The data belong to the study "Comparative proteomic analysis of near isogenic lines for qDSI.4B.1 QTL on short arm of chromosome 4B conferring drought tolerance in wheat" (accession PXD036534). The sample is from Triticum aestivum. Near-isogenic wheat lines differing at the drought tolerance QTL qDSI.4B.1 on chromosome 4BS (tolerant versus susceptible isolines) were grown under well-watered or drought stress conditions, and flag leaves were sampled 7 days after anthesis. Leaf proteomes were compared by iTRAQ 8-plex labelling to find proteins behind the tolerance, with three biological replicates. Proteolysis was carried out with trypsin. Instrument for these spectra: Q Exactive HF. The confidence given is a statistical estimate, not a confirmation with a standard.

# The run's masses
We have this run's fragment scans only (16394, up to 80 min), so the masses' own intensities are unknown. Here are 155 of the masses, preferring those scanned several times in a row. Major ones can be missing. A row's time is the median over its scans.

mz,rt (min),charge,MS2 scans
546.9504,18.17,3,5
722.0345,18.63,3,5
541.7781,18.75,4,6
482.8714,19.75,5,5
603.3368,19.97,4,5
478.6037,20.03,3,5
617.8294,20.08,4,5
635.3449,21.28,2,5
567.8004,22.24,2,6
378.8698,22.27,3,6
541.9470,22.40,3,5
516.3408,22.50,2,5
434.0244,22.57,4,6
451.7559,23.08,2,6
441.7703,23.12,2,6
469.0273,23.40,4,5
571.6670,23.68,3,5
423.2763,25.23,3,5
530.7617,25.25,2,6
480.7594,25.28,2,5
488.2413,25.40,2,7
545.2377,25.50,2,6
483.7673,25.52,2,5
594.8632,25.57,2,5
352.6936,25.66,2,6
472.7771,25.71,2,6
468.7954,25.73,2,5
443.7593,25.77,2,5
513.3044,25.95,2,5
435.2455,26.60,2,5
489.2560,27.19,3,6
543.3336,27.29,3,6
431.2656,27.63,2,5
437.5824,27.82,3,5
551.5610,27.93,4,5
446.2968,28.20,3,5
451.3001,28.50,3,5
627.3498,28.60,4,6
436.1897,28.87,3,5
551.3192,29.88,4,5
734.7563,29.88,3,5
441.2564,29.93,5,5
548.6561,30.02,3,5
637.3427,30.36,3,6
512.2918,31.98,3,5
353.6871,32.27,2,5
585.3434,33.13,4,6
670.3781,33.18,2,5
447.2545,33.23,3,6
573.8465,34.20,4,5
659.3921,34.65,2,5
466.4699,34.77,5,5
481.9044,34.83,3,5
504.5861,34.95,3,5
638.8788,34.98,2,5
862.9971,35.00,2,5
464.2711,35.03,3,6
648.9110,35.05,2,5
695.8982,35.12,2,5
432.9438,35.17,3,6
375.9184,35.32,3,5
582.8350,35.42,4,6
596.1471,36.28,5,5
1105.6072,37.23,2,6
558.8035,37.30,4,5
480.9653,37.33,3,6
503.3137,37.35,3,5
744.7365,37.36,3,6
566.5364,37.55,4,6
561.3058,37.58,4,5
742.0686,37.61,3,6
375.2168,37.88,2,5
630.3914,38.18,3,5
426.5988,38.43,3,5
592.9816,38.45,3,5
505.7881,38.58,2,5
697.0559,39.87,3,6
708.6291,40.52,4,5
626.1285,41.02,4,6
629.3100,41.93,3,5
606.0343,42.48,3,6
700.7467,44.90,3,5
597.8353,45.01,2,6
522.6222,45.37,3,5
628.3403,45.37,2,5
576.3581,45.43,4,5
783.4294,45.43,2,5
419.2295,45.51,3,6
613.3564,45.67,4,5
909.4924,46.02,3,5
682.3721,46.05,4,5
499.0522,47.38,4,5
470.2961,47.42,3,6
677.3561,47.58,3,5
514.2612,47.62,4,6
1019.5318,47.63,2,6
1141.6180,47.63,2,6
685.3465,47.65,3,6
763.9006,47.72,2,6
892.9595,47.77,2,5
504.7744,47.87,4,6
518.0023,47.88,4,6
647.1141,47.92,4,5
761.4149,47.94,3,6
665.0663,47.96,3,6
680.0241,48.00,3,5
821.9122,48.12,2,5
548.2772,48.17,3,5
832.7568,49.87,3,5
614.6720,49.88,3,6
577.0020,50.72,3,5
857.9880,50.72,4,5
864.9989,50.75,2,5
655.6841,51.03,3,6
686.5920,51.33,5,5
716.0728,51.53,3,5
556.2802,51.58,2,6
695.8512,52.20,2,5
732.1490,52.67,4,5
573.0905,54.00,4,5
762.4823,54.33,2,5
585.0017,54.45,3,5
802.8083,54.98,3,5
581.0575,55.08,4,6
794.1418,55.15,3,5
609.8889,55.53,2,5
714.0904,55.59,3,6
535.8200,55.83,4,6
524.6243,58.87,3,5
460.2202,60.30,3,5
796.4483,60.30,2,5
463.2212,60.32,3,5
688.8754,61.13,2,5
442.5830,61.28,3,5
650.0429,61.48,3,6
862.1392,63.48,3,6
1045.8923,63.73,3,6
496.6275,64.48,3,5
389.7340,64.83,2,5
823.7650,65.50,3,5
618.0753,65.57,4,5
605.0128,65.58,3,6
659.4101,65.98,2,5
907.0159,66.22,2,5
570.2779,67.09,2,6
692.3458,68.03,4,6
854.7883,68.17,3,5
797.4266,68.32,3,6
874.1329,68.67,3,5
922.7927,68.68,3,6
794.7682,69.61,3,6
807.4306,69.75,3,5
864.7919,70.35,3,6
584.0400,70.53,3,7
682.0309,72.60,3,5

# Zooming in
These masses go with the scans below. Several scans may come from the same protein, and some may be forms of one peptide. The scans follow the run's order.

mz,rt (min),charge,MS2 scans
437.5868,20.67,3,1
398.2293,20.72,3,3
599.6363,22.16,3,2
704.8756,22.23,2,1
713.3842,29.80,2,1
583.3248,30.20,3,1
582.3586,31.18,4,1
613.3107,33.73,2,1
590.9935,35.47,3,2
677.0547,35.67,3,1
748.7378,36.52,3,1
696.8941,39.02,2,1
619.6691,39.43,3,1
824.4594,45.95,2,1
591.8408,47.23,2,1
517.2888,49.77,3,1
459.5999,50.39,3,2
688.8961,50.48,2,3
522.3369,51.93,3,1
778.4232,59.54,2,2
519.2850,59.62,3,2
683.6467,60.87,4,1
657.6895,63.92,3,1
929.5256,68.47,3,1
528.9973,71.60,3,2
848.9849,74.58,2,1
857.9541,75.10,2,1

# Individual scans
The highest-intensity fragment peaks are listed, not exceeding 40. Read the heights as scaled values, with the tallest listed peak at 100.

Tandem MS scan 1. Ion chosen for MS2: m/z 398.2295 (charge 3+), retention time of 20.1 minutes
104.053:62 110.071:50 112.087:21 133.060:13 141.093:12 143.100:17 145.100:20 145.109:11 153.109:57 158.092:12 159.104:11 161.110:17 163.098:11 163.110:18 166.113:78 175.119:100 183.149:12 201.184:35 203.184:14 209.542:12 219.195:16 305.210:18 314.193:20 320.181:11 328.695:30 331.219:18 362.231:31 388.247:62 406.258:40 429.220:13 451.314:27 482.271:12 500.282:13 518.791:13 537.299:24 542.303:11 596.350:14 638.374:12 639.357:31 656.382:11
Annotated peaks: Imm-M at 104.053 | Imm-R-NH3 at 112.087 | y1-NH3 at 158.092 | y2++ at 166.113 | y1 at 175.119 | intact tag at 305.210 | y2-NH3 at 314.193 | y5-NH3++ at 320.181 | y5++ at 328.695 | y2 at 331.219 | b1 at 406.258 | y3-NH3 at 429.220 | int PLDR at 482.271 | b2 at 537.299 | y4-NH3 at 542.303 | y5-H2O at 638.374 | y5-NH3 at 639.357 | y5 at 656.382
Candidate: (itraq8)-TMPLDRR
Confidence: favoured
Source protein: glutathione transferase (LOC123051368, A0A3B5Y082), if the peptide is right

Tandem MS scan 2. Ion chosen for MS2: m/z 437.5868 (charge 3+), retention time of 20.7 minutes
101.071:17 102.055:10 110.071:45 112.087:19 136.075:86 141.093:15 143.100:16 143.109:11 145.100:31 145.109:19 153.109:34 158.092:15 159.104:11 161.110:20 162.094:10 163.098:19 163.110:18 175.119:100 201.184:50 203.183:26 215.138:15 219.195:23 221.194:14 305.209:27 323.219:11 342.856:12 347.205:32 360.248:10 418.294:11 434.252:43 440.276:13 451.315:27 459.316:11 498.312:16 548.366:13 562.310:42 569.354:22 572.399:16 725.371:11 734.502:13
Annotated peaks: Imm-Q at 101.071 | Imm-E at 102.055 | Imm-R-NH3 at 112.087 | Imm-Y at 136.075 | y1-NH3 at 158.092 | y1 at 175.119 | b1 at 434.252 | y4-NH3 at 498.312 | b2 at 562.310 | y5-NH3 at 569.354 | b3 at 725.371
Candidate: (itraq8)-EQYAALRR
Confidence: uncertain
Source protein: GATA-type transcription activator N-terminal domain-containing protein (CFC21_042718, A0A9R1FN24), if the peptide is right

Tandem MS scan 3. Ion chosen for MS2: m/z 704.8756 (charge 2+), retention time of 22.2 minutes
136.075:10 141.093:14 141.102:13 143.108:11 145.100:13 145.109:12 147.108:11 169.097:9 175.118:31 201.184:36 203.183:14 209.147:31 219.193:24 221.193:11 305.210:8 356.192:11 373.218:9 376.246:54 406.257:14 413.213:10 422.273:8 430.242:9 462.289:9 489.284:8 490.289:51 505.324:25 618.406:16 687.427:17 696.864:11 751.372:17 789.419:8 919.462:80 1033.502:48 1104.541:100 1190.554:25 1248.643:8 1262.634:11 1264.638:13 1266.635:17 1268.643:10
Annotated peaks: y1 at 175.118 | intact tag at 305.210 | y3-NH3 at 356.192 | y3 at 373.218 | b1 at 376.246 | y4-NH3 at 413.213 | y4 at 430.242 | b2 at 490.289 | y7 at 751.372 | y9 at 919.462 | y10 at 1033.502
Candidate: (itraq8)-ANPAFSSGPTR
Confidence: probable
Source protein: RRM domain-containing protein (A0A3B6C590)

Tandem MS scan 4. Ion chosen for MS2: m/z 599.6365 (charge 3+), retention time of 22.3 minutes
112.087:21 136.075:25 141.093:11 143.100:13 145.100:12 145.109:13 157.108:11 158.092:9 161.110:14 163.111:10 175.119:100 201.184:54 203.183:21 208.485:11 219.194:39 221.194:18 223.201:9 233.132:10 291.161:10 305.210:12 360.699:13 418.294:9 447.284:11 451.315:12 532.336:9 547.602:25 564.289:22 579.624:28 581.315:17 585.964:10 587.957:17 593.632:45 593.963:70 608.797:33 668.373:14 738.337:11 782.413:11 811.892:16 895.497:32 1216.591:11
Annotated peaks: Imm-R-NH3 at 112.087 | Imm-Y at 136.075 | y1-H2O at 157.108 | y1-NH3 at 158.092 | y1 at 175.119 | y4++ at 291.161 | intact tag at 305.210 | b4++ at 360.699 | b3 at 564.289 | y4 at 581.315 | parent-H2O+++ at 593.632 | parent-NH3+++ at 593.963 | b8++ at 608.797 | b11++ at 811.892 | b8 at 1216.591
Candidate: (itraq8)-SGDRFAYDSYRR
Confidence: uncertain
Source protein: Pyruvate, phosphate dikinase (LOC123132411, A0A3B5YYS5), if the peptide is right

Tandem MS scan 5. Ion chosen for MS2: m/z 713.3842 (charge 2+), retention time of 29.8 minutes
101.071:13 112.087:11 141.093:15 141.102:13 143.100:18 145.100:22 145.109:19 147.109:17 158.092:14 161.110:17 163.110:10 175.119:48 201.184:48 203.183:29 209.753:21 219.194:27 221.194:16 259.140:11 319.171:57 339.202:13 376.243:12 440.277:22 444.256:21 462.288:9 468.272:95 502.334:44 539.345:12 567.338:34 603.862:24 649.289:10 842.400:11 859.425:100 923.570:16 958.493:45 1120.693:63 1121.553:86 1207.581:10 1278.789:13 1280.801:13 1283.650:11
Annotated peaks: Imm-Q at 101.071 | Imm-R-NH3 at 112.087 | y1-NH3 at 158.092 | y1 at 175.119 | y3 at 319.171 | int PLQ at 339.202 | a1 at 440.277 | b1 at 468.272 | a2 at 539.345 | b2 at 567.338 | y6 at 649.289 | y8-NH3 at 842.400 | y8 at 859.425 | y9 at 958.493
Candidate: (itraq8)-YVPLQSDSGR
Confidence: secure
Source protein: Uncharacterized protein (CFC21_046443, A0A9R1JZR0)

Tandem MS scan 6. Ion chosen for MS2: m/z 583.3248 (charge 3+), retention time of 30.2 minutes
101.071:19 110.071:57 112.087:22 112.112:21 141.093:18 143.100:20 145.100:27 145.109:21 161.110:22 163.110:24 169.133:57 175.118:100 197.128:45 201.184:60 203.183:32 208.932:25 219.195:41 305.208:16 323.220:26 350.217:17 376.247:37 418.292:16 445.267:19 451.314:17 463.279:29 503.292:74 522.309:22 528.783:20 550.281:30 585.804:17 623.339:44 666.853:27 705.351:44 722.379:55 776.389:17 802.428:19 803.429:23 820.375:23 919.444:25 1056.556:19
Annotated peaks: Imm-Q at 101.071 | Imm-R-NH3 at 112.087 | y1 at 175.118 | b1 at 376.247 | b2-H2O at 445.267 | b2 at 463.279 | y4 at 503.292 | b7++ at 522.309 | b9++ at 623.339 | b10++ at 666.853 | y6 at 705.351 | y7 at 820.375 | y8 at 919.444
Candidate: (itraq8)-ASPLRVDSDSLQR
Confidence: secure
Source protein: Ureidoglycolate hydrolase (LOC123110500, A0A3B6LGN4)

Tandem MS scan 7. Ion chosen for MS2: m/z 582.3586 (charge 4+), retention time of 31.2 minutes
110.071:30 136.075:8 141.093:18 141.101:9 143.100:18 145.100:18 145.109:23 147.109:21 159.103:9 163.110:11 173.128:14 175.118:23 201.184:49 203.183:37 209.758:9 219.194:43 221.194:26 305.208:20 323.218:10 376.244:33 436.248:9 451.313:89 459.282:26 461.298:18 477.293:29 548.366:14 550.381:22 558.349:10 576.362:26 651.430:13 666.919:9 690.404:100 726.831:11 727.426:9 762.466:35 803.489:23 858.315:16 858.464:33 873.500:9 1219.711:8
Annotated peaks: intact tag at 305.208 | b1 at 376.244 | y1 at 451.313 | b2-H2O at 459.282 | b2 at 477.293 | a3 at 548.366 | y2 at 550.381 | b3-H2O at 558.349 | b3 at 576.362 | y3 at 651.430 | b7++ at 666.919 | b4 at 690.404 | y9++ at 762.466 | b5 at 803.489 | int PK(itraq8)GTGQ at 873.500
Candidate: (itraq8)-ATVNLPK(itraq8)GTGQTVK(itraq8)
Confidence: secure
Source protein: Ribosomal protein (CFC21_012140, A0A9R1IWT2)

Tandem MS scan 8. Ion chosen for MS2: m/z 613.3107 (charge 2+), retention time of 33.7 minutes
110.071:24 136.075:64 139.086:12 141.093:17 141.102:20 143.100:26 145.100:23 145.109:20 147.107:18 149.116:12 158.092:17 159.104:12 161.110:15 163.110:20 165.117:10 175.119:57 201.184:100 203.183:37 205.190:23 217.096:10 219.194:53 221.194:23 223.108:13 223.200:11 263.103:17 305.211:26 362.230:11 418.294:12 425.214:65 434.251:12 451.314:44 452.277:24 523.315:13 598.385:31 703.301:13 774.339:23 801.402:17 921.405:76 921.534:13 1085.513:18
Annotated peaks: Imm-Y at 136.075 | y1-NH3 at 158.092 | y1 at 175.119 | intact tag at 305.211 | y3 at 425.214 | b1 at 452.277 | b2 at 523.315 | y5 at 703.301 | y6 at 774.339 | b4 at 801.402
Candidate: (itraq8)-FAYDSYR
Confidence: probable
Source protein: Pyruvate, phosphate dikinase (LOC123132411, A0A3B5YYS5)

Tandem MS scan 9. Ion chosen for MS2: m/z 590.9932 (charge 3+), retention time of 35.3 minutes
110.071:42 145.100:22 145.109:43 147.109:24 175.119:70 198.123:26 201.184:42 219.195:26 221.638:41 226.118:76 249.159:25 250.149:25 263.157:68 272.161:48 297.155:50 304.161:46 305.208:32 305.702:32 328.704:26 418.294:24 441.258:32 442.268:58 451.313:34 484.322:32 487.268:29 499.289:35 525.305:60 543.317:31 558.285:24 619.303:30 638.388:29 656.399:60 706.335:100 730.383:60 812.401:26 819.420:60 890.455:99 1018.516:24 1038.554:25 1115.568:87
Annotated peaks: Imm-H at 110.071 | y1 at 175.119 | int PQ-CO at 198.123 | b1++ at 221.638 | int PQ at 226.118 | b2-H2O++ at 263.157 | b2++ at 272.161 | int PQA at 297.155 | y2 at 304.161 | b3++ at 328.704 | b5++ at 441.258 | b1 at 442.268 | b2-H2O at 525.305 | b2 at 543.317 | y10++ at 558.285 | y5 at 619.303 | b3-H2O at 638.388 | b3 at 656.399 | y6 at 706.335 | y7 at 819.420 | y8 at 890.455 | y9 at 1018.516 | y10 at 1115.568
Candidate: (itraq8)-HTLPQALSSVEER
Confidence: secure
Source protein: peptidylprolyl isomerase (LOC123150488, A0A3B6RH17)

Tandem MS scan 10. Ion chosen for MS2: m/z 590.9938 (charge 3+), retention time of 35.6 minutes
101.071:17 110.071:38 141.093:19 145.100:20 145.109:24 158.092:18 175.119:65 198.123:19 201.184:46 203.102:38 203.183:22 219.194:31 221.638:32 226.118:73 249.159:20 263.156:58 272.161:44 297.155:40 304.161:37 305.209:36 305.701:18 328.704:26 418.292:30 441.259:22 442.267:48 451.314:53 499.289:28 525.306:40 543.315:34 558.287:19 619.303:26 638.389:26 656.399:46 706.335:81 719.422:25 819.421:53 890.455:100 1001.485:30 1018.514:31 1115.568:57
The same precursor as scan 9 and at about the same time. The peaks in common include that scan's y2, y5, y6, y7, y8, y9, y10 and y10++.
Annotated peaks: Imm-Q at 101.071 | Imm-H at 110.071 | y1-NH3 at 158.092 | y1 at 175.119 | int PQ-CO at 198.123 | b1++ at 221.638 | int PQ at 226.118 | b2-H2O++ at 263.156 | b2++ at 272.161 | int PQA at 297.155 | y2 at 304.161 | intact tag at 305.209 | b3++ at 328.704 | b5++ at 441.259 | b1 at 442.267 | b2-H2O at 525.306 | b2 at 543.315 | y10++ at 558.287 | y5 at 619.303 | b3-H2O at 638.389 | b3 at 656.399 | y6 at 706.335 | y7 at 819.421 | y8 at 890.455 | y9-NH3 at 1001.485 | y9 at 1018.514 | y10 at 1115.568
Candidate: (itraq8)-HTLPQALSSVEER
Confidence: secure
Source protein: peptidylprolyl isomerase (LOC123150488, A0A3B6RH17)

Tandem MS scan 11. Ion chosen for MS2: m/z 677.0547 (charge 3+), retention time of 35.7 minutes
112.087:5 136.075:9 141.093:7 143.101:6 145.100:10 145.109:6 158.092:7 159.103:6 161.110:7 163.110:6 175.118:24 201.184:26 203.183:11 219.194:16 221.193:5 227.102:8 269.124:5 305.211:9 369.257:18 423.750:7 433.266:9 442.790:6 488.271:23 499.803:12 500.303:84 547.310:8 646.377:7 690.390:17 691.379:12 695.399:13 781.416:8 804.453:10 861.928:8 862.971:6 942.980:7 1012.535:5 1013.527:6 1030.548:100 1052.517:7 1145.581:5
Annotated peaks: Imm-R-NH3 at 112.087 | y1-NH3 at 158.092 | y1 at 175.118 | int PE at 227.102 | intact tag at 305.211 | b1++ at 369.257 | b2++ at 442.790 | b3++ at 500.303 | y6 at 691.379 | y7 at 804.453 | y9-H2O at 1012.535 | y9-NH3 at 1013.527 | y9 at 1030.548 | y10 at 1145.581
Candidate: (itraq8)-K(itraq8)FDPEITSTQVR
Confidence: secure
Source protein: DCD domain-containing protein (CFC21_101916, A0A9R1N4I3)

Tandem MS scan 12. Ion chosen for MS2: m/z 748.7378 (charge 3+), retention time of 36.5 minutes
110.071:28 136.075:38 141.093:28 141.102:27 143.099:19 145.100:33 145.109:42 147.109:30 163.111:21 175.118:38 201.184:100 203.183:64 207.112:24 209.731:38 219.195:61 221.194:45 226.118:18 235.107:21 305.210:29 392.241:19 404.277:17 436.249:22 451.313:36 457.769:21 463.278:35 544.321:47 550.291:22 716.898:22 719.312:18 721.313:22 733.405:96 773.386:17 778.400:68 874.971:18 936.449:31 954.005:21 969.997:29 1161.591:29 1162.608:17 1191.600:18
Annotated peaks: Imm-Y at 136.075 | y1 at 175.118 | intact tag at 305.210 | b1 at 436.249 | y4 at 544.321 | b2 at 550.291 | y9++ at 733.405 | y6 at 773.386 | b4 at 778.400 | y7 at 936.449 | b11-NH3++ at 969.997
Candidate: (itraq8)-MNLDPK(itraq8)YNDQQLR picked at isotope +1
Confidence: secure
Source protein: Ribosomal protein (CFC21_012140, A0A9R1IWT2)

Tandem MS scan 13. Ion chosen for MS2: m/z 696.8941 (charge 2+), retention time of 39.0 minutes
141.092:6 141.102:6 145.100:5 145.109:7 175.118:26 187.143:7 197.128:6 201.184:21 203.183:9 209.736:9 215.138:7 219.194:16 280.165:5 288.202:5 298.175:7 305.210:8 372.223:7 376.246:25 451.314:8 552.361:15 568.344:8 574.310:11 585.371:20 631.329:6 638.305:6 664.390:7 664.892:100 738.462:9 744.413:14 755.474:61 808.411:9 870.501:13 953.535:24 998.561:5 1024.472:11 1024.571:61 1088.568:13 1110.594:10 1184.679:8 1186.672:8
Annotated peaks: y1 at 175.118 | int PVT-H2O at 280.165 | y2 at 288.202 | int PVT at 298.175 | intact tag at 305.210 | y3-NH3 at 372.223 | b1 at 376.246 | y5-NH3 at 568.344 | b3-CH4SO at 574.310 | y5 at 585.371 | b4-CH4SO at 631.329 | b3 at 638.305 | parent-CH4SO++ at 664.892 | b5-CH4SO at 744.413 | y7 at 755.474 | b5 at 808.411 | y8 at 870.501 | y9-CH4SO at 953.535
Candidate: (itraq8)-AM(ox)DGLPVTIR
Confidence: secure
Source protein: Pyruvate, phosphate dikinase (LOC123132411, A0A3B5YYS5)

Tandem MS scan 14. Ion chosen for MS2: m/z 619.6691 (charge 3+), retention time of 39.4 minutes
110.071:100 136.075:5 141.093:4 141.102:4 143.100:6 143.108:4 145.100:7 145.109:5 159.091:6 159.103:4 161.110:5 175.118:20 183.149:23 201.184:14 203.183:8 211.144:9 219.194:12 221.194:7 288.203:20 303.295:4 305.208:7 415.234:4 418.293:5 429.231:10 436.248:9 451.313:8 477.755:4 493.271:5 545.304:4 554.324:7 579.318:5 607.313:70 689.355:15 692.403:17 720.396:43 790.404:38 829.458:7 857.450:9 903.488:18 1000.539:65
Annotated peaks: Imm-H at 110.071 | y1 at 175.118 | int PL-CO at 183.149 | int PL at 211.144 | y2 at 288.203 | b5++ at 429.231 | b1 at 436.248 | b6++ at 477.755 | b2 at 493.271 | y5 at 545.304 | a3 at 579.318 | b3 at 607.313 | y7 at 689.355 | a4 at 692.403 | b4 at 720.396 | y8 at 790.404 | a5 at 829.458 | b5 at 857.450 | y9 at 903.488 | y10 at 1000.539
Candidate: (itraq8)-MGNIHPLTGSAGEIR
Confidence: secure
Source protein: Peroxidase (CFC21_110180, A0A9R1MMG5)

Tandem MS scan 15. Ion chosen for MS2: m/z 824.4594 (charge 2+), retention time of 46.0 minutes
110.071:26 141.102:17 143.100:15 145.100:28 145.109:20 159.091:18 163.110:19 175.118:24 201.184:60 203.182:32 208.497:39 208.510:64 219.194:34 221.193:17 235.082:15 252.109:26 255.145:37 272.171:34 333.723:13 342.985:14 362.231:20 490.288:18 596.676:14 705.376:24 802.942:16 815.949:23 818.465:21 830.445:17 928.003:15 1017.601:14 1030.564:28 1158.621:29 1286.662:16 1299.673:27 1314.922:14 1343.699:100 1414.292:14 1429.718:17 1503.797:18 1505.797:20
Annotated peaks: Imm-W at 159.091 | y1 at 175.118 | y2-NH3 at 255.145 | y2 at 272.171 | b1 at 362.231 | b2 at 490.288 | b4 at 705.376 | parent-NH3++ at 815.949 | b5 at 818.465 | y7 at 830.445 | y9 at 1030.564 | y10 at 1158.621 | y11 at 1286.662
Candidate: (itraq8)-GQQSLVTWATPR
Confidence: secure
Source protein: Protein kinase domain-containing protein (CFC21_086009, A0A9R1IEI4)

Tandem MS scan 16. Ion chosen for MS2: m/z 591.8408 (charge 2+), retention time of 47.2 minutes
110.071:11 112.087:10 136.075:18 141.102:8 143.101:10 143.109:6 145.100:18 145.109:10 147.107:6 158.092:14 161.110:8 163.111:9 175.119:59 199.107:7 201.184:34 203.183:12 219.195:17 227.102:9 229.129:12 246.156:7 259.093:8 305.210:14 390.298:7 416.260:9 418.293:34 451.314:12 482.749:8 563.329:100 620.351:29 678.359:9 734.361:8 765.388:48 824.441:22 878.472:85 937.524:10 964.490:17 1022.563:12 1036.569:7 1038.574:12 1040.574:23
Annotated peaks: Imm-R-NH3 at 112.087 | y1-NH3 at 158.092 | y1 at 175.119 | y2-NH3 at 229.129 | y2 at 246.156 | intact tag at 305.210 | a1 at 390.298 | y4 at 416.260 | b1 at 418.293 | y5 at 563.329 | b3 at 620.351 | y6 at 678.359 | y7 at 765.388 | b5 at 824.441 | b6 at 937.524
Candidate: (itraq8)-ISDFGIAR
Confidence: favoured
Other contenders: (itraq8)-LSDFGLAR - outside chance; (itraq8)-LSDFGIAR - outside chance; (itraq8)-ISDFGLAR - outside chance
The sequence fits with Ile and with Leu.
Source protein: Protein kinase domain-containing protein (CFC21_086009, A0A9R1IEI4)

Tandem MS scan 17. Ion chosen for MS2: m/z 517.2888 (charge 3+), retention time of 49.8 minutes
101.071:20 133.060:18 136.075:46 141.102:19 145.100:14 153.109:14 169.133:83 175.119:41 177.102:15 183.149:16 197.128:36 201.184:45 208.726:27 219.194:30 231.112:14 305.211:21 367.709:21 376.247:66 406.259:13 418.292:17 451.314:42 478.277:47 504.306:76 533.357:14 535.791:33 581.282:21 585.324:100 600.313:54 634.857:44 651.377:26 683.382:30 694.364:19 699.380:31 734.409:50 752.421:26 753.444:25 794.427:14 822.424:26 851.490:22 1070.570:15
Annotated peaks: Imm-Q at 101.071 | intact tag at 305.211 | b1 at 376.247 | y1 at 451.314 | b2 at 504.306 | y2 at 600.313 | b3 at 651.377 | y3 at 699.380 | b4-H2O at 734.409 | b4 at 752.421 | b5 at 851.490
Candidate: (itraq8)-AQFTVVC(mmts)K(itraq8)
Confidence: probable
Source protein: peptidylprolyl isomerase (LOC123150488, A0A3B6RH17)

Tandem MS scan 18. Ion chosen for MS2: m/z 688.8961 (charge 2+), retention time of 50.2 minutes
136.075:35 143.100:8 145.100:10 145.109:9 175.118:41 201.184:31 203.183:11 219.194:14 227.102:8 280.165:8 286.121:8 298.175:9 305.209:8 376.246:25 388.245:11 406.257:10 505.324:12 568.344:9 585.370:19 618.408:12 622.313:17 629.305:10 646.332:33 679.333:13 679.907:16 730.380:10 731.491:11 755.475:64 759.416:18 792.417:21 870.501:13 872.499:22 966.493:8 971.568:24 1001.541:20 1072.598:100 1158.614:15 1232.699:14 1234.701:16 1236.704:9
Against scan 13, the neutral mass is about 16.00 Da lighter. Shared peaks include that scan's b1, y1, y5, y7 and y8. Moved by the same mass: scan 13's b3 to 622.313, b5 to 792.417.
Annotated peaks: y1 at 175.118 | int PVT-H2O at 280.165 | int PVT at 298.175 | intact tag at 305.209 | b1 at 376.246 | y5-NH3 at 568.344 | y5 at 585.370 | b3 at 622.313 | b4 at 679.333 | y7 at 755.475 | b5 at 792.417 | y8 at 870.501 | y9 at 1001.541
Candidate: (itraq8)-AMDGLPVTIR
Confidence: secure
Source protein: Pyruvate, phosphate dikinase (LOC123132411, A0A3B5YYS5)
Apparently also in the isolation window: (itraq8)-TVILPGMVSR/2 at m/z 688.91, with b2 at 505.324 | b3 at 618.408 | y6 at 646.332 | b4 at 731.491 | y7 at 759.416 | y8 at 872.499 | y9 at 971.568

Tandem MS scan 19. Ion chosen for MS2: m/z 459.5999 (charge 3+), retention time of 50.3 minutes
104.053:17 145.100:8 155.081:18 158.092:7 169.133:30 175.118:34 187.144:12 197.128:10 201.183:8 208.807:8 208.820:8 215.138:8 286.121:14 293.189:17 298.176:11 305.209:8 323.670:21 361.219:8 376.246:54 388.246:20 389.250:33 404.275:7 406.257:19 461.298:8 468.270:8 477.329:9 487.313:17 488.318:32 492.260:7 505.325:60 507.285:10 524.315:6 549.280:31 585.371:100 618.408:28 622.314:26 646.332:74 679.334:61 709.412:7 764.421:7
Same neutral mass as scan 18, in a different charge state and at about the same time. Shared peaks include scan 18's b1, b3, b4, y1 and y5.
Annotated peaks: Imm-M at 104.053 | y1-NH3 at 158.092 | int PV-CO at 169.133 | y1 at 175.118 | int TI-CO at 187.144 | int PV at 197.128 | int TI at 215.138 | y5++ at 293.189 | int PVT at 298.176 | intact tag at 305.209 | b1 at 376.246 | y3 at 389.250 | y4 at 488.318 | b2 at 507.285 | y5 at 585.371 | b3 at 622.314 | b4 at 679.334
Candidate: (itraq8)-AMDGLPVTIR
Confidence: secure
Source protein: Pyruvate, phosphate dikinase (LOC123132411, A0A3B5YYS5)
Apparently also in the isolation window: (itraq8)-TVILPGMVSR/3 at m/z 459.61, with y3 at 361.219 | y4 at 492.260 | b2 at 505.325 | y5 at 549.280 | b3 at 618.408 | y6 at 646.332

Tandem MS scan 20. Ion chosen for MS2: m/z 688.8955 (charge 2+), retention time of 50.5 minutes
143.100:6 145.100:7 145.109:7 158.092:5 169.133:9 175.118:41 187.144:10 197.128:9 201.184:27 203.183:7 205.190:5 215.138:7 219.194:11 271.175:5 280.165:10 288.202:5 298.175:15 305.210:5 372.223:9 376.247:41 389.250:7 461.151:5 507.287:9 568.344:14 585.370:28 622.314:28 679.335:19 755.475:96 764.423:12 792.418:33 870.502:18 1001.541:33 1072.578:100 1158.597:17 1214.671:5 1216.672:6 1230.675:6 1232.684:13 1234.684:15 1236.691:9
The same precursor as scan 18 and at about the same time. Shared peaks include that scan's b3, b4, b5, y1, y5, y7, y8 and y9.
Annotated peaks: y1-NH3 at 158.092 | int PV-CO at 169.133 | y1 at 175.118 | int TI-CO at 187.144 | int PV at 197.128 | int TI at 215.138 | y2-NH3 at 271.175 | int PVT-H2O at 280.165 | y2 at 288.202 | int PVT at 298.175 | intact tag at 305.210 | y3-NH3 at 372.223 | b1 at 376.247 | y3 at 389.250 | b2 at 507.287 | y5-NH3 at 568.344 | y5 at 585.370 | b3 at 622.314 | b4 at 679.335 | y7 at 755.475 | a5 at 764.423 | b5 at 792.418 | y8 at 870.502 | y9 at 1001.541
Candidate: (itraq8)-AMDGLPVTIR
Confidence: secure
Source protein: Pyruvate, phosphate dikinase (LOC123132411, A0A3B5YYS5)

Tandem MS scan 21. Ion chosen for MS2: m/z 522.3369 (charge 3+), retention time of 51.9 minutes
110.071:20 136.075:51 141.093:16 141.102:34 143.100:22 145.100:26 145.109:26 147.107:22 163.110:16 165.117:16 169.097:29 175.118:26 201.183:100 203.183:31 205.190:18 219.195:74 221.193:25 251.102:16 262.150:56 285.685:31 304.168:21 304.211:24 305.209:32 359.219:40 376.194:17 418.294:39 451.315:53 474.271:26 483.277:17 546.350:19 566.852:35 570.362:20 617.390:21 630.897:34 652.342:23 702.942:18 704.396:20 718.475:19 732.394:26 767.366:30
Annotated peaks: y2++ at 304.211 | intact tag at 305.209 | b1 at 418.294 | y1 at 451.315 | b2 at 546.350 | b3 at 617.390
Candidate: (itraq8)-LQALLDRK(itraq8)
Confidence: favoured
Source protein: VIP1 protein (CFC21_047716, A0A9R1FYA6), if the peptide is right

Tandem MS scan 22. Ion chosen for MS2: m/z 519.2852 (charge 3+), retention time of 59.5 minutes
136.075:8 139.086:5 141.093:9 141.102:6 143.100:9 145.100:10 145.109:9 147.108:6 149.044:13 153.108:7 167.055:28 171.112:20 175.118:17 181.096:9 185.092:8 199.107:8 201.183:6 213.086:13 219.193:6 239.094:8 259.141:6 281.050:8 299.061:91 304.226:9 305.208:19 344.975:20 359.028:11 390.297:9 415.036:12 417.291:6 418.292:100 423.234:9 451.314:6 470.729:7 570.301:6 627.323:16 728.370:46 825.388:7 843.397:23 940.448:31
Annotated peaks: int PT-CO at 171.112 | y1 at 175.118 | int PT-H2O at 181.096 | int PD-CO at 185.092 | int PT at 199.107 | int PD at 213.086 | y2-NH3 at 259.141 | a1 at 390.297 | b1 at 418.292 | y3 at 423.234 | y8++ at 470.729 | y4 at 570.301 | y5 at 627.323 | y6 at 728.370 | y7-H2O at 825.388 | y7 at 843.397 | y8 at 940.448
Candidate: (itraq8)-IPTPDTGFFTR
Confidence: secure
Source protein: VDE lipocalin domain-containing protein (LOC123189027, A0A3B6AY04)

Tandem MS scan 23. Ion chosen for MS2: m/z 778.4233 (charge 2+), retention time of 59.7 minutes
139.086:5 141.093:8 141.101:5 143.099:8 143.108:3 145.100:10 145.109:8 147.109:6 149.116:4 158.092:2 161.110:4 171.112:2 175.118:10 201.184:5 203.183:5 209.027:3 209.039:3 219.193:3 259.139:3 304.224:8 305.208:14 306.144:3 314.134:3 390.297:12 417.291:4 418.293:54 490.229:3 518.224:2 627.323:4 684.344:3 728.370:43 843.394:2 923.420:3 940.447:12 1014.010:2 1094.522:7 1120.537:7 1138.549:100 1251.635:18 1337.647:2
Same neutral mass as scan 22, at another charge and at about the same time. Shared peaks include that scan's b1, y1, y5, y6, y7 and y8.
Annotated peaks: y1-NH3 at 158.092 | y1 at 175.118 | y2-NH3 at 259.139 | int TGF at 306.144 | int TPD at 314.134 | a1 at 390.297 | b1 at 418.293 | int PDTGF at 518.224 | y5 at 627.323 | y6 at 728.370 | y7 at 843.394 | y8-NH3 at 923.420 | y8 at 940.447 | y10-H2O at 1120.537 | y10 at 1138.549
Candidate: (itraq8)-IPTPDTGFFTR
Confidence: secure
Source protein: VDE lipocalin domain-containing protein (LOC123189027, A0A3B6AY04)

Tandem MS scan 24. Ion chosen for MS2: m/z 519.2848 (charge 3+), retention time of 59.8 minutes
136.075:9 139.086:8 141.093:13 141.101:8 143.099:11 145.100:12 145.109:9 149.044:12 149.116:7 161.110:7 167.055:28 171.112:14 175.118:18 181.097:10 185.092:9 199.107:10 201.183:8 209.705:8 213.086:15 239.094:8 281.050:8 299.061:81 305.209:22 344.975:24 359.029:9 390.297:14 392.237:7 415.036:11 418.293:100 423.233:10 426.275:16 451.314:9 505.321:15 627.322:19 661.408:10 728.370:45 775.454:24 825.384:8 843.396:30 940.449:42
Same neutral mass as scan 23, at another charge and at about the same time. Recurring here: scan 23's b1, y1, y5, y6, y7 and y8.
Annotated peaks: y1 at 175.118 | intact tag at 305.209 | a1 at 390.297 | b1 at 418.293 | y3 at 423.233 | y5 at 627.322 | y6 at 728.370 | y7-H2O at 825.384 | y7 at 843.396 | y8 at 940.449
Candidate: (itraq8)-IPTPDTGFFTR
Confidence: secure
Source protein: VDE lipocalin domain-containing protein (LOC123189027, A0A3B6AY04)

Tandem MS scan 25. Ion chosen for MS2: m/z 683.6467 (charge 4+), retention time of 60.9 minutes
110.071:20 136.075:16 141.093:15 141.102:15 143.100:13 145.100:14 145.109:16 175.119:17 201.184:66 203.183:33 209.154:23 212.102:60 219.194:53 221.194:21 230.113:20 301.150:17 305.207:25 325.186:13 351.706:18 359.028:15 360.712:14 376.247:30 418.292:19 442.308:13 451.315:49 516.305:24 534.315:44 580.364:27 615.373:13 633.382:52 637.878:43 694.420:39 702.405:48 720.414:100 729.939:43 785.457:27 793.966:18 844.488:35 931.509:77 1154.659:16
Annotated peaks: int PN at 212.102 | int TQ at 230.113 | int TQA at 301.150 | int PNI at 325.186 | b1 at 376.247 | y2++ at 442.308 | y1 at 451.315 | b3-H2O at 516.305 | b3 at 534.315 | y4++ at 580.364 | b4-H2O at 615.373 | b4 at 633.382 | y5++ at 637.878 | y6++ at 694.420 | b5-H2O at 702.405 | b5 at 720.414 | y7++ at 729.939 | y8-NH3++ at 785.457 | y8++ at 793.966 | y9++ at 844.488 | b7 at 931.509
Candidate: (itraq8)-AGTVSPNITQAIDEFK(itraq8)K(itraq8)
Confidence: secure
Source protein: Ribosomal protein (CFC21_012140, A0A9R1IWT2)

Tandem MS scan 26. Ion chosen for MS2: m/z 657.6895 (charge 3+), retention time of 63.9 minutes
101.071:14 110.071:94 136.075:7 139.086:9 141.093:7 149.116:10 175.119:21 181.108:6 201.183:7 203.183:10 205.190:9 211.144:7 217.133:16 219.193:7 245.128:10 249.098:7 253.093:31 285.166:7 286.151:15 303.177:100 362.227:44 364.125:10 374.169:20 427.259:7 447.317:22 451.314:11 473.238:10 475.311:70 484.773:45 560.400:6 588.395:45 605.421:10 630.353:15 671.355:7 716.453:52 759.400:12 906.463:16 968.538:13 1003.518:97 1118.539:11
Annotated peaks: Imm-Q at 101.071 | Imm-H at 110.071 | y1 at 175.119 | int PF-CO at 217.133 | int PF at 245.128 | int HD at 253.093 | y2-H2O at 285.166 | y2-NH3 at 286.151 | y2 at 303.177 | b1 at 362.227 | int PFE at 374.169 | b5++ at 427.259 | a2 at 447.317 | int PFEV at 473.238 | b2 at 475.311 | b6++ at 484.773 | a3 at 560.400 | b3 at 588.395 | y5 at 630.353 | b9++ at 671.355 | b4 at 716.453 | y6 at 759.400 | y7 at 906.463 | b6 at 968.538 | y8 at 1003.518 | y9 at 1118.539
Candidate: (itraq8)-GILQHDPFEVLDQR
Confidence: secure
Source protein: Pyruvate, phosphate dikinase (LOC123132411, A0A3B5YYS5)

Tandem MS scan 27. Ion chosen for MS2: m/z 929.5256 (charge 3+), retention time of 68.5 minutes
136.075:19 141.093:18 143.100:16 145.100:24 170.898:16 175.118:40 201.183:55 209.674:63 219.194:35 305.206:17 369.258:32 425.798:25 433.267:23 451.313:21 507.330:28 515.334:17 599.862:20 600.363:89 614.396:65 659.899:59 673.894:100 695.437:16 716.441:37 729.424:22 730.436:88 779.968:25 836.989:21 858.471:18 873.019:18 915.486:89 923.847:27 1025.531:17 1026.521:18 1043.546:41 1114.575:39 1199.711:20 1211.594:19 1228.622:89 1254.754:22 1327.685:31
Annotated peaks: Imm-Y at 136.075 | y1 at 175.118 | b1++ at 369.258 | b2++ at 425.798 | b3++ at 507.330 | y5 at 515.334 | b5++ at 600.363 | y6 at 614.396 | b6++ at 673.894 | y7 at 729.424 | b7++ at 730.436 | b8++ at 779.968 | b9++ at 836.989 | y8 at 858.471 | y9 at 915.486 | parent-NH3+++ at 923.847 | y19++ at 1025.531 | y10-NH3 at 1026.521 | y10 at 1043.546 | y11 at 1114.575 | b5 at 1199.711 | y12-NH3 at 1211.594 | y12 at 1228.622 | y13 at 1327.685
Candidate: (itraq8)-K(itraq8)LYGEFLVNAQGEDVVAGIR
Confidence: secure
Source protein: Pyruvate, phosphate dikinase (LOC123132411, A0A3B5YYS5)

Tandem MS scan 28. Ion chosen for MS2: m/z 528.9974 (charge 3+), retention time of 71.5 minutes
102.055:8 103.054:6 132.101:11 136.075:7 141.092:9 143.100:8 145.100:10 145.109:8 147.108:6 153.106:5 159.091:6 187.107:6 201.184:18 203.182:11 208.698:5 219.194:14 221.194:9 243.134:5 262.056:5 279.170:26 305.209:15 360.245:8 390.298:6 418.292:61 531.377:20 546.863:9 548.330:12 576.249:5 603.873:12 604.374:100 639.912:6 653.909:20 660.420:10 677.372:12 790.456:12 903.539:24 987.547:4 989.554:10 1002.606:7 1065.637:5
Annotated peaks: Imm-E at 102.055 | y1 at 132.101 | int LE at 243.134 | y2 at 279.170 | intact tag at 305.209 | a1 at 390.298 | b1 at 418.292 | b2 at 531.377 | b4++ at 546.863 | int K(itraq8)D at 548.330 | b5++ at 604.374 | b6++ at 653.909 | b3 at 660.420 | int EK(itraq8)D at 677.372 | int LEK(itraq8)D at 790.456
Candidate: (itraq8)-LLEK(itraq8)DVFL
Confidence: secure
Source protein: STI1/HOP DP domain-containing protein (LOC123166123, A0A3B6SG63)

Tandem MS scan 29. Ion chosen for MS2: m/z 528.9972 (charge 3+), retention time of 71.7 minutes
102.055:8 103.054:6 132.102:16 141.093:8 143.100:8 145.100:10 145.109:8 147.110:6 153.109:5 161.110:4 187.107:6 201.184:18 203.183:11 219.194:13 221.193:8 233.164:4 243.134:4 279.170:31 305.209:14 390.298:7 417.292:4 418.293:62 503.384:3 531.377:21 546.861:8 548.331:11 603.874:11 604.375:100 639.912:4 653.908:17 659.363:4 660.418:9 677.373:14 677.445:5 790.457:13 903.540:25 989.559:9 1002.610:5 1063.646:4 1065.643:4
The same precursor as scan 28 and at about the same time. Recurring here: scan 28's b1, b2, b3, b4++, b5++, b6++, y1 and y2.
Annotated peaks: Imm-E at 102.055 | y1 at 132.102 | int LE at 243.134 | y2 at 279.170 | intact tag at 305.209 | a1 at 390.298 | b1 at 418.293 | a2 at 503.384 | b2 at 531.377 | b4++ at 546.861 | int K(itraq8)D at 548.331 | b5++ at 604.375 | b6++ at 653.908 | int EK(itraq8)D-H2O at 659.363 | b3 at 660.418 | int EK(itraq8)D at 677.373 | int LEK(itraq8)D at 790.457
Candidate: (itraq8)-LLEK(itraq8)DVFL
Confidence: secure
Source protein: STI1/HOP DP domain-containing protein (LOC123166123, A0A3B6SG63)

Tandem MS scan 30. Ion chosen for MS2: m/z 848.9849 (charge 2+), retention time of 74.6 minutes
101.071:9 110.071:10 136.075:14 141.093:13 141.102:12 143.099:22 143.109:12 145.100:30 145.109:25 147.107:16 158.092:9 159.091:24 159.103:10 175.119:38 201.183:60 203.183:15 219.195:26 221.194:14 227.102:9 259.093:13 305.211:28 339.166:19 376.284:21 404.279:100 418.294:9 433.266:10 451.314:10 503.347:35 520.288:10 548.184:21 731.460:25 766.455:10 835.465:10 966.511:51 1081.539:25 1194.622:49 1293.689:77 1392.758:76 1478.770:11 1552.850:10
Annotated peaks: y1-NH3 at 158.092 | y1 at 175.119 | intact tag at 305.211 | a1 at 376.284 | b1 at 404.279 | b2 at 503.347 | y4 at 520.288 | b4 at 731.460 | y7 at 835.465 | y8 at 966.511 | y9 at 1081.539 | y10 at 1194.622 | y11 at 1293.689
Candidate: (itraq8)-VVLDMTTLTIMR
Confidence: secure
Source protein: AAA+ ATPase domain-containing protein (LOC123165042, A0A0C4BKL3)

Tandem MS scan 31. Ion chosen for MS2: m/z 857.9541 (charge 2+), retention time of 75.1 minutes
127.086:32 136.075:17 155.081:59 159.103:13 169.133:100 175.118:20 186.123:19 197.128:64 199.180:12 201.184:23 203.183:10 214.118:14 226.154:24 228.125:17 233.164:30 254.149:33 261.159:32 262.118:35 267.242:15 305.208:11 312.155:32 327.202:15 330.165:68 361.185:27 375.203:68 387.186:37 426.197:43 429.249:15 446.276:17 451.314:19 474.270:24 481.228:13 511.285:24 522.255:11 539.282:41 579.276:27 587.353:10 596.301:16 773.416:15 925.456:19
Annotated peaks: none
Candidate: unknown

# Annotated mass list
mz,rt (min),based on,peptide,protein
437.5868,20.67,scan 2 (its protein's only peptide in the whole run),(itraq8)-EQYAALRR (only a guess),"GATA-type transcription activator N-terminal domain-containing protein (A0A9R1FN24), if the peptide is right (rests on one peptide)"
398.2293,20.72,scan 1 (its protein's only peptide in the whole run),(itraq8)-TMPLDRR (uncertain),"glutathione transferase (A0A3B5Y082), if the peptide is right (rests on one peptide)"
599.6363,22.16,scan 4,(itraq8)-SGDRFAYDSYRR (uncertain),"Pyruvate, phosphate dikinase (A0A3B5YYS5), if the peptide is right"
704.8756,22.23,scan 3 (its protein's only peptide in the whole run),(itraq8)-ANPAFSSGPTR,RRM domain-containing protein (A0A3B6C590) (rests on one peptide)
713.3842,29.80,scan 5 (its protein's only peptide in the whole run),(itraq8)-YVPLQSDSGR,Uncharacterized protein (A0A9R1JZR0) (rests on one peptide)
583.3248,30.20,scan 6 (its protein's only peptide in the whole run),(itraq8)-ASPLRVDSDSLQR,Ureidoglycolate hydrolase (A0A3B6LGN4) (rests on one peptide)
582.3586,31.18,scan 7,(itraq8)-ATVNLPK(itraq8)GTGQTVK(itraq8),Ribosomal protein (A0A9R1IWT2)
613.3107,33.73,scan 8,(itraq8)-FAYDSYR,"Pyruvate, phosphate dikinase (A0A3B5YYS5)"
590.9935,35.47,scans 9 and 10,(itraq8)-HTLPQALSSVEER,peptidylprolyl isomerase (A0A3B6RH17)
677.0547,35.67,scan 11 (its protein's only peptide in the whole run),(itraq8)-K(itraq8)FDPEITSTQVR,DCD domain-containing protein (A0A9R1N4I3) (rests on one peptide)
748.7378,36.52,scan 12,(itraq8)-MNLDPK(itraq8)YNDQQLR picked at isotope +1,Ribosomal protein (A0A9R1IWT2)
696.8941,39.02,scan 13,(itraq8)-AM(ox)DGLPVTIR,"Pyruvate, phosphate dikinase (A0A3B5YYS5)"
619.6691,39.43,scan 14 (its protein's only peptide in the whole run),(itraq8)-MGNIHPLTGSAGEIR,Peroxidase (A0A9R1MMG5) (rests on one peptide)
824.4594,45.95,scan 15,(itraq8)-GQQSLVTWATPR,Protein kinase domain-containing protein (A0A9R1IEI4)
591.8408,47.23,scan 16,(itraq8)-ISDFGIAR (I or L uncertain),Protein kinase domain-containing protein (A0A9R1IEI4)
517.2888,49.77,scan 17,(itraq8)-AQFTVVC(mmts)K(itraq8),peptidylprolyl isomerase (A0A3B6RH17)
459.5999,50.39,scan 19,(itraq8)-AMDGLPVTIR,"Pyruvate, phosphate dikinase (A0A3B5YYS5)"
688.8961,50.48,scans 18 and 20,(itraq8)-AMDGLPVTIR,"Pyruvate, phosphate dikinase (A0A3B5YYS5)"
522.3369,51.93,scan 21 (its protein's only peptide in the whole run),(itraq8)-LQALLDRK(itraq8) (uncertain),"VIP1 protein (A0A9R1FYA6), if the peptide is right (rests on one peptide)"
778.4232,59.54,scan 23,(itraq8)-IPTPDTGFFTR,VDE lipocalin domain-containing protein (A0A3B6AY04)
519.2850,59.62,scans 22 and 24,(itraq8)-IPTPDTGFFTR,VDE lipocalin domain-containing protein (A0A3B6AY04)
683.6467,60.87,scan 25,(itraq8)-AGTVSPNITQAIDEFK(itraq8)K(itraq8),Ribosomal protein (A0A9R1IWT2)
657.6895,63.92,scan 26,(itraq8)-GILQHDPFEVLDQR,"Pyruvate, phosphate dikinase (A0A3B5YYS5)"
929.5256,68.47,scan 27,(itraq8)-K(itraq8)LYGEFLVNAQGEDVVAGIR,"Pyruvate, phosphate dikinase (A0A3B5YYS5)"
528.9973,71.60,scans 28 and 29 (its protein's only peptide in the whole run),(itraq8)-LLEK(itraq8)DVFL,STI1/HOP DP domain-containing protein (A0A3B6SG63) (rests on one peptide)
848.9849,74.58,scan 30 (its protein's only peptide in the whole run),(itraq8)-VVLDMTTLTIMR,AAA+ ATPase domain-containing protein (A0A0C4BKL3) (rests on one peptide)
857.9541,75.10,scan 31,not assigned,-

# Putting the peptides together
- Scans 7, 12 and 25: 3 peptides of Ribosomal protein (CFC21_012140, A0A9R1IWT2). These scans cover residues 158-184 and 252-268 of its 348 residues.
- Scans 8, 13, 18, 19, 20, 26 and 27: 4 peptides of Pyruvate, phosphate dikinase (LOC123132411, A0A3B5YYS5). These scans cover residues 193-199, 331-350, 675-684 and 861-874 of its 939 residues. Scan 4 may belong here too.
- Scans 9, 10 and 17: 2 peptides of peptidylprolyl isomerase (LOC123150488, A0A3B6RH17). These scans cover residues 149-161 and 327-334 of its 526 residues.
- Scans 15 and 16: 2 peptides of Protein kinase domain-containing protein (CFC21_086009, A0A9R1IEI4). These scans cover residues 184-191 and 589-600 of its 670 residues.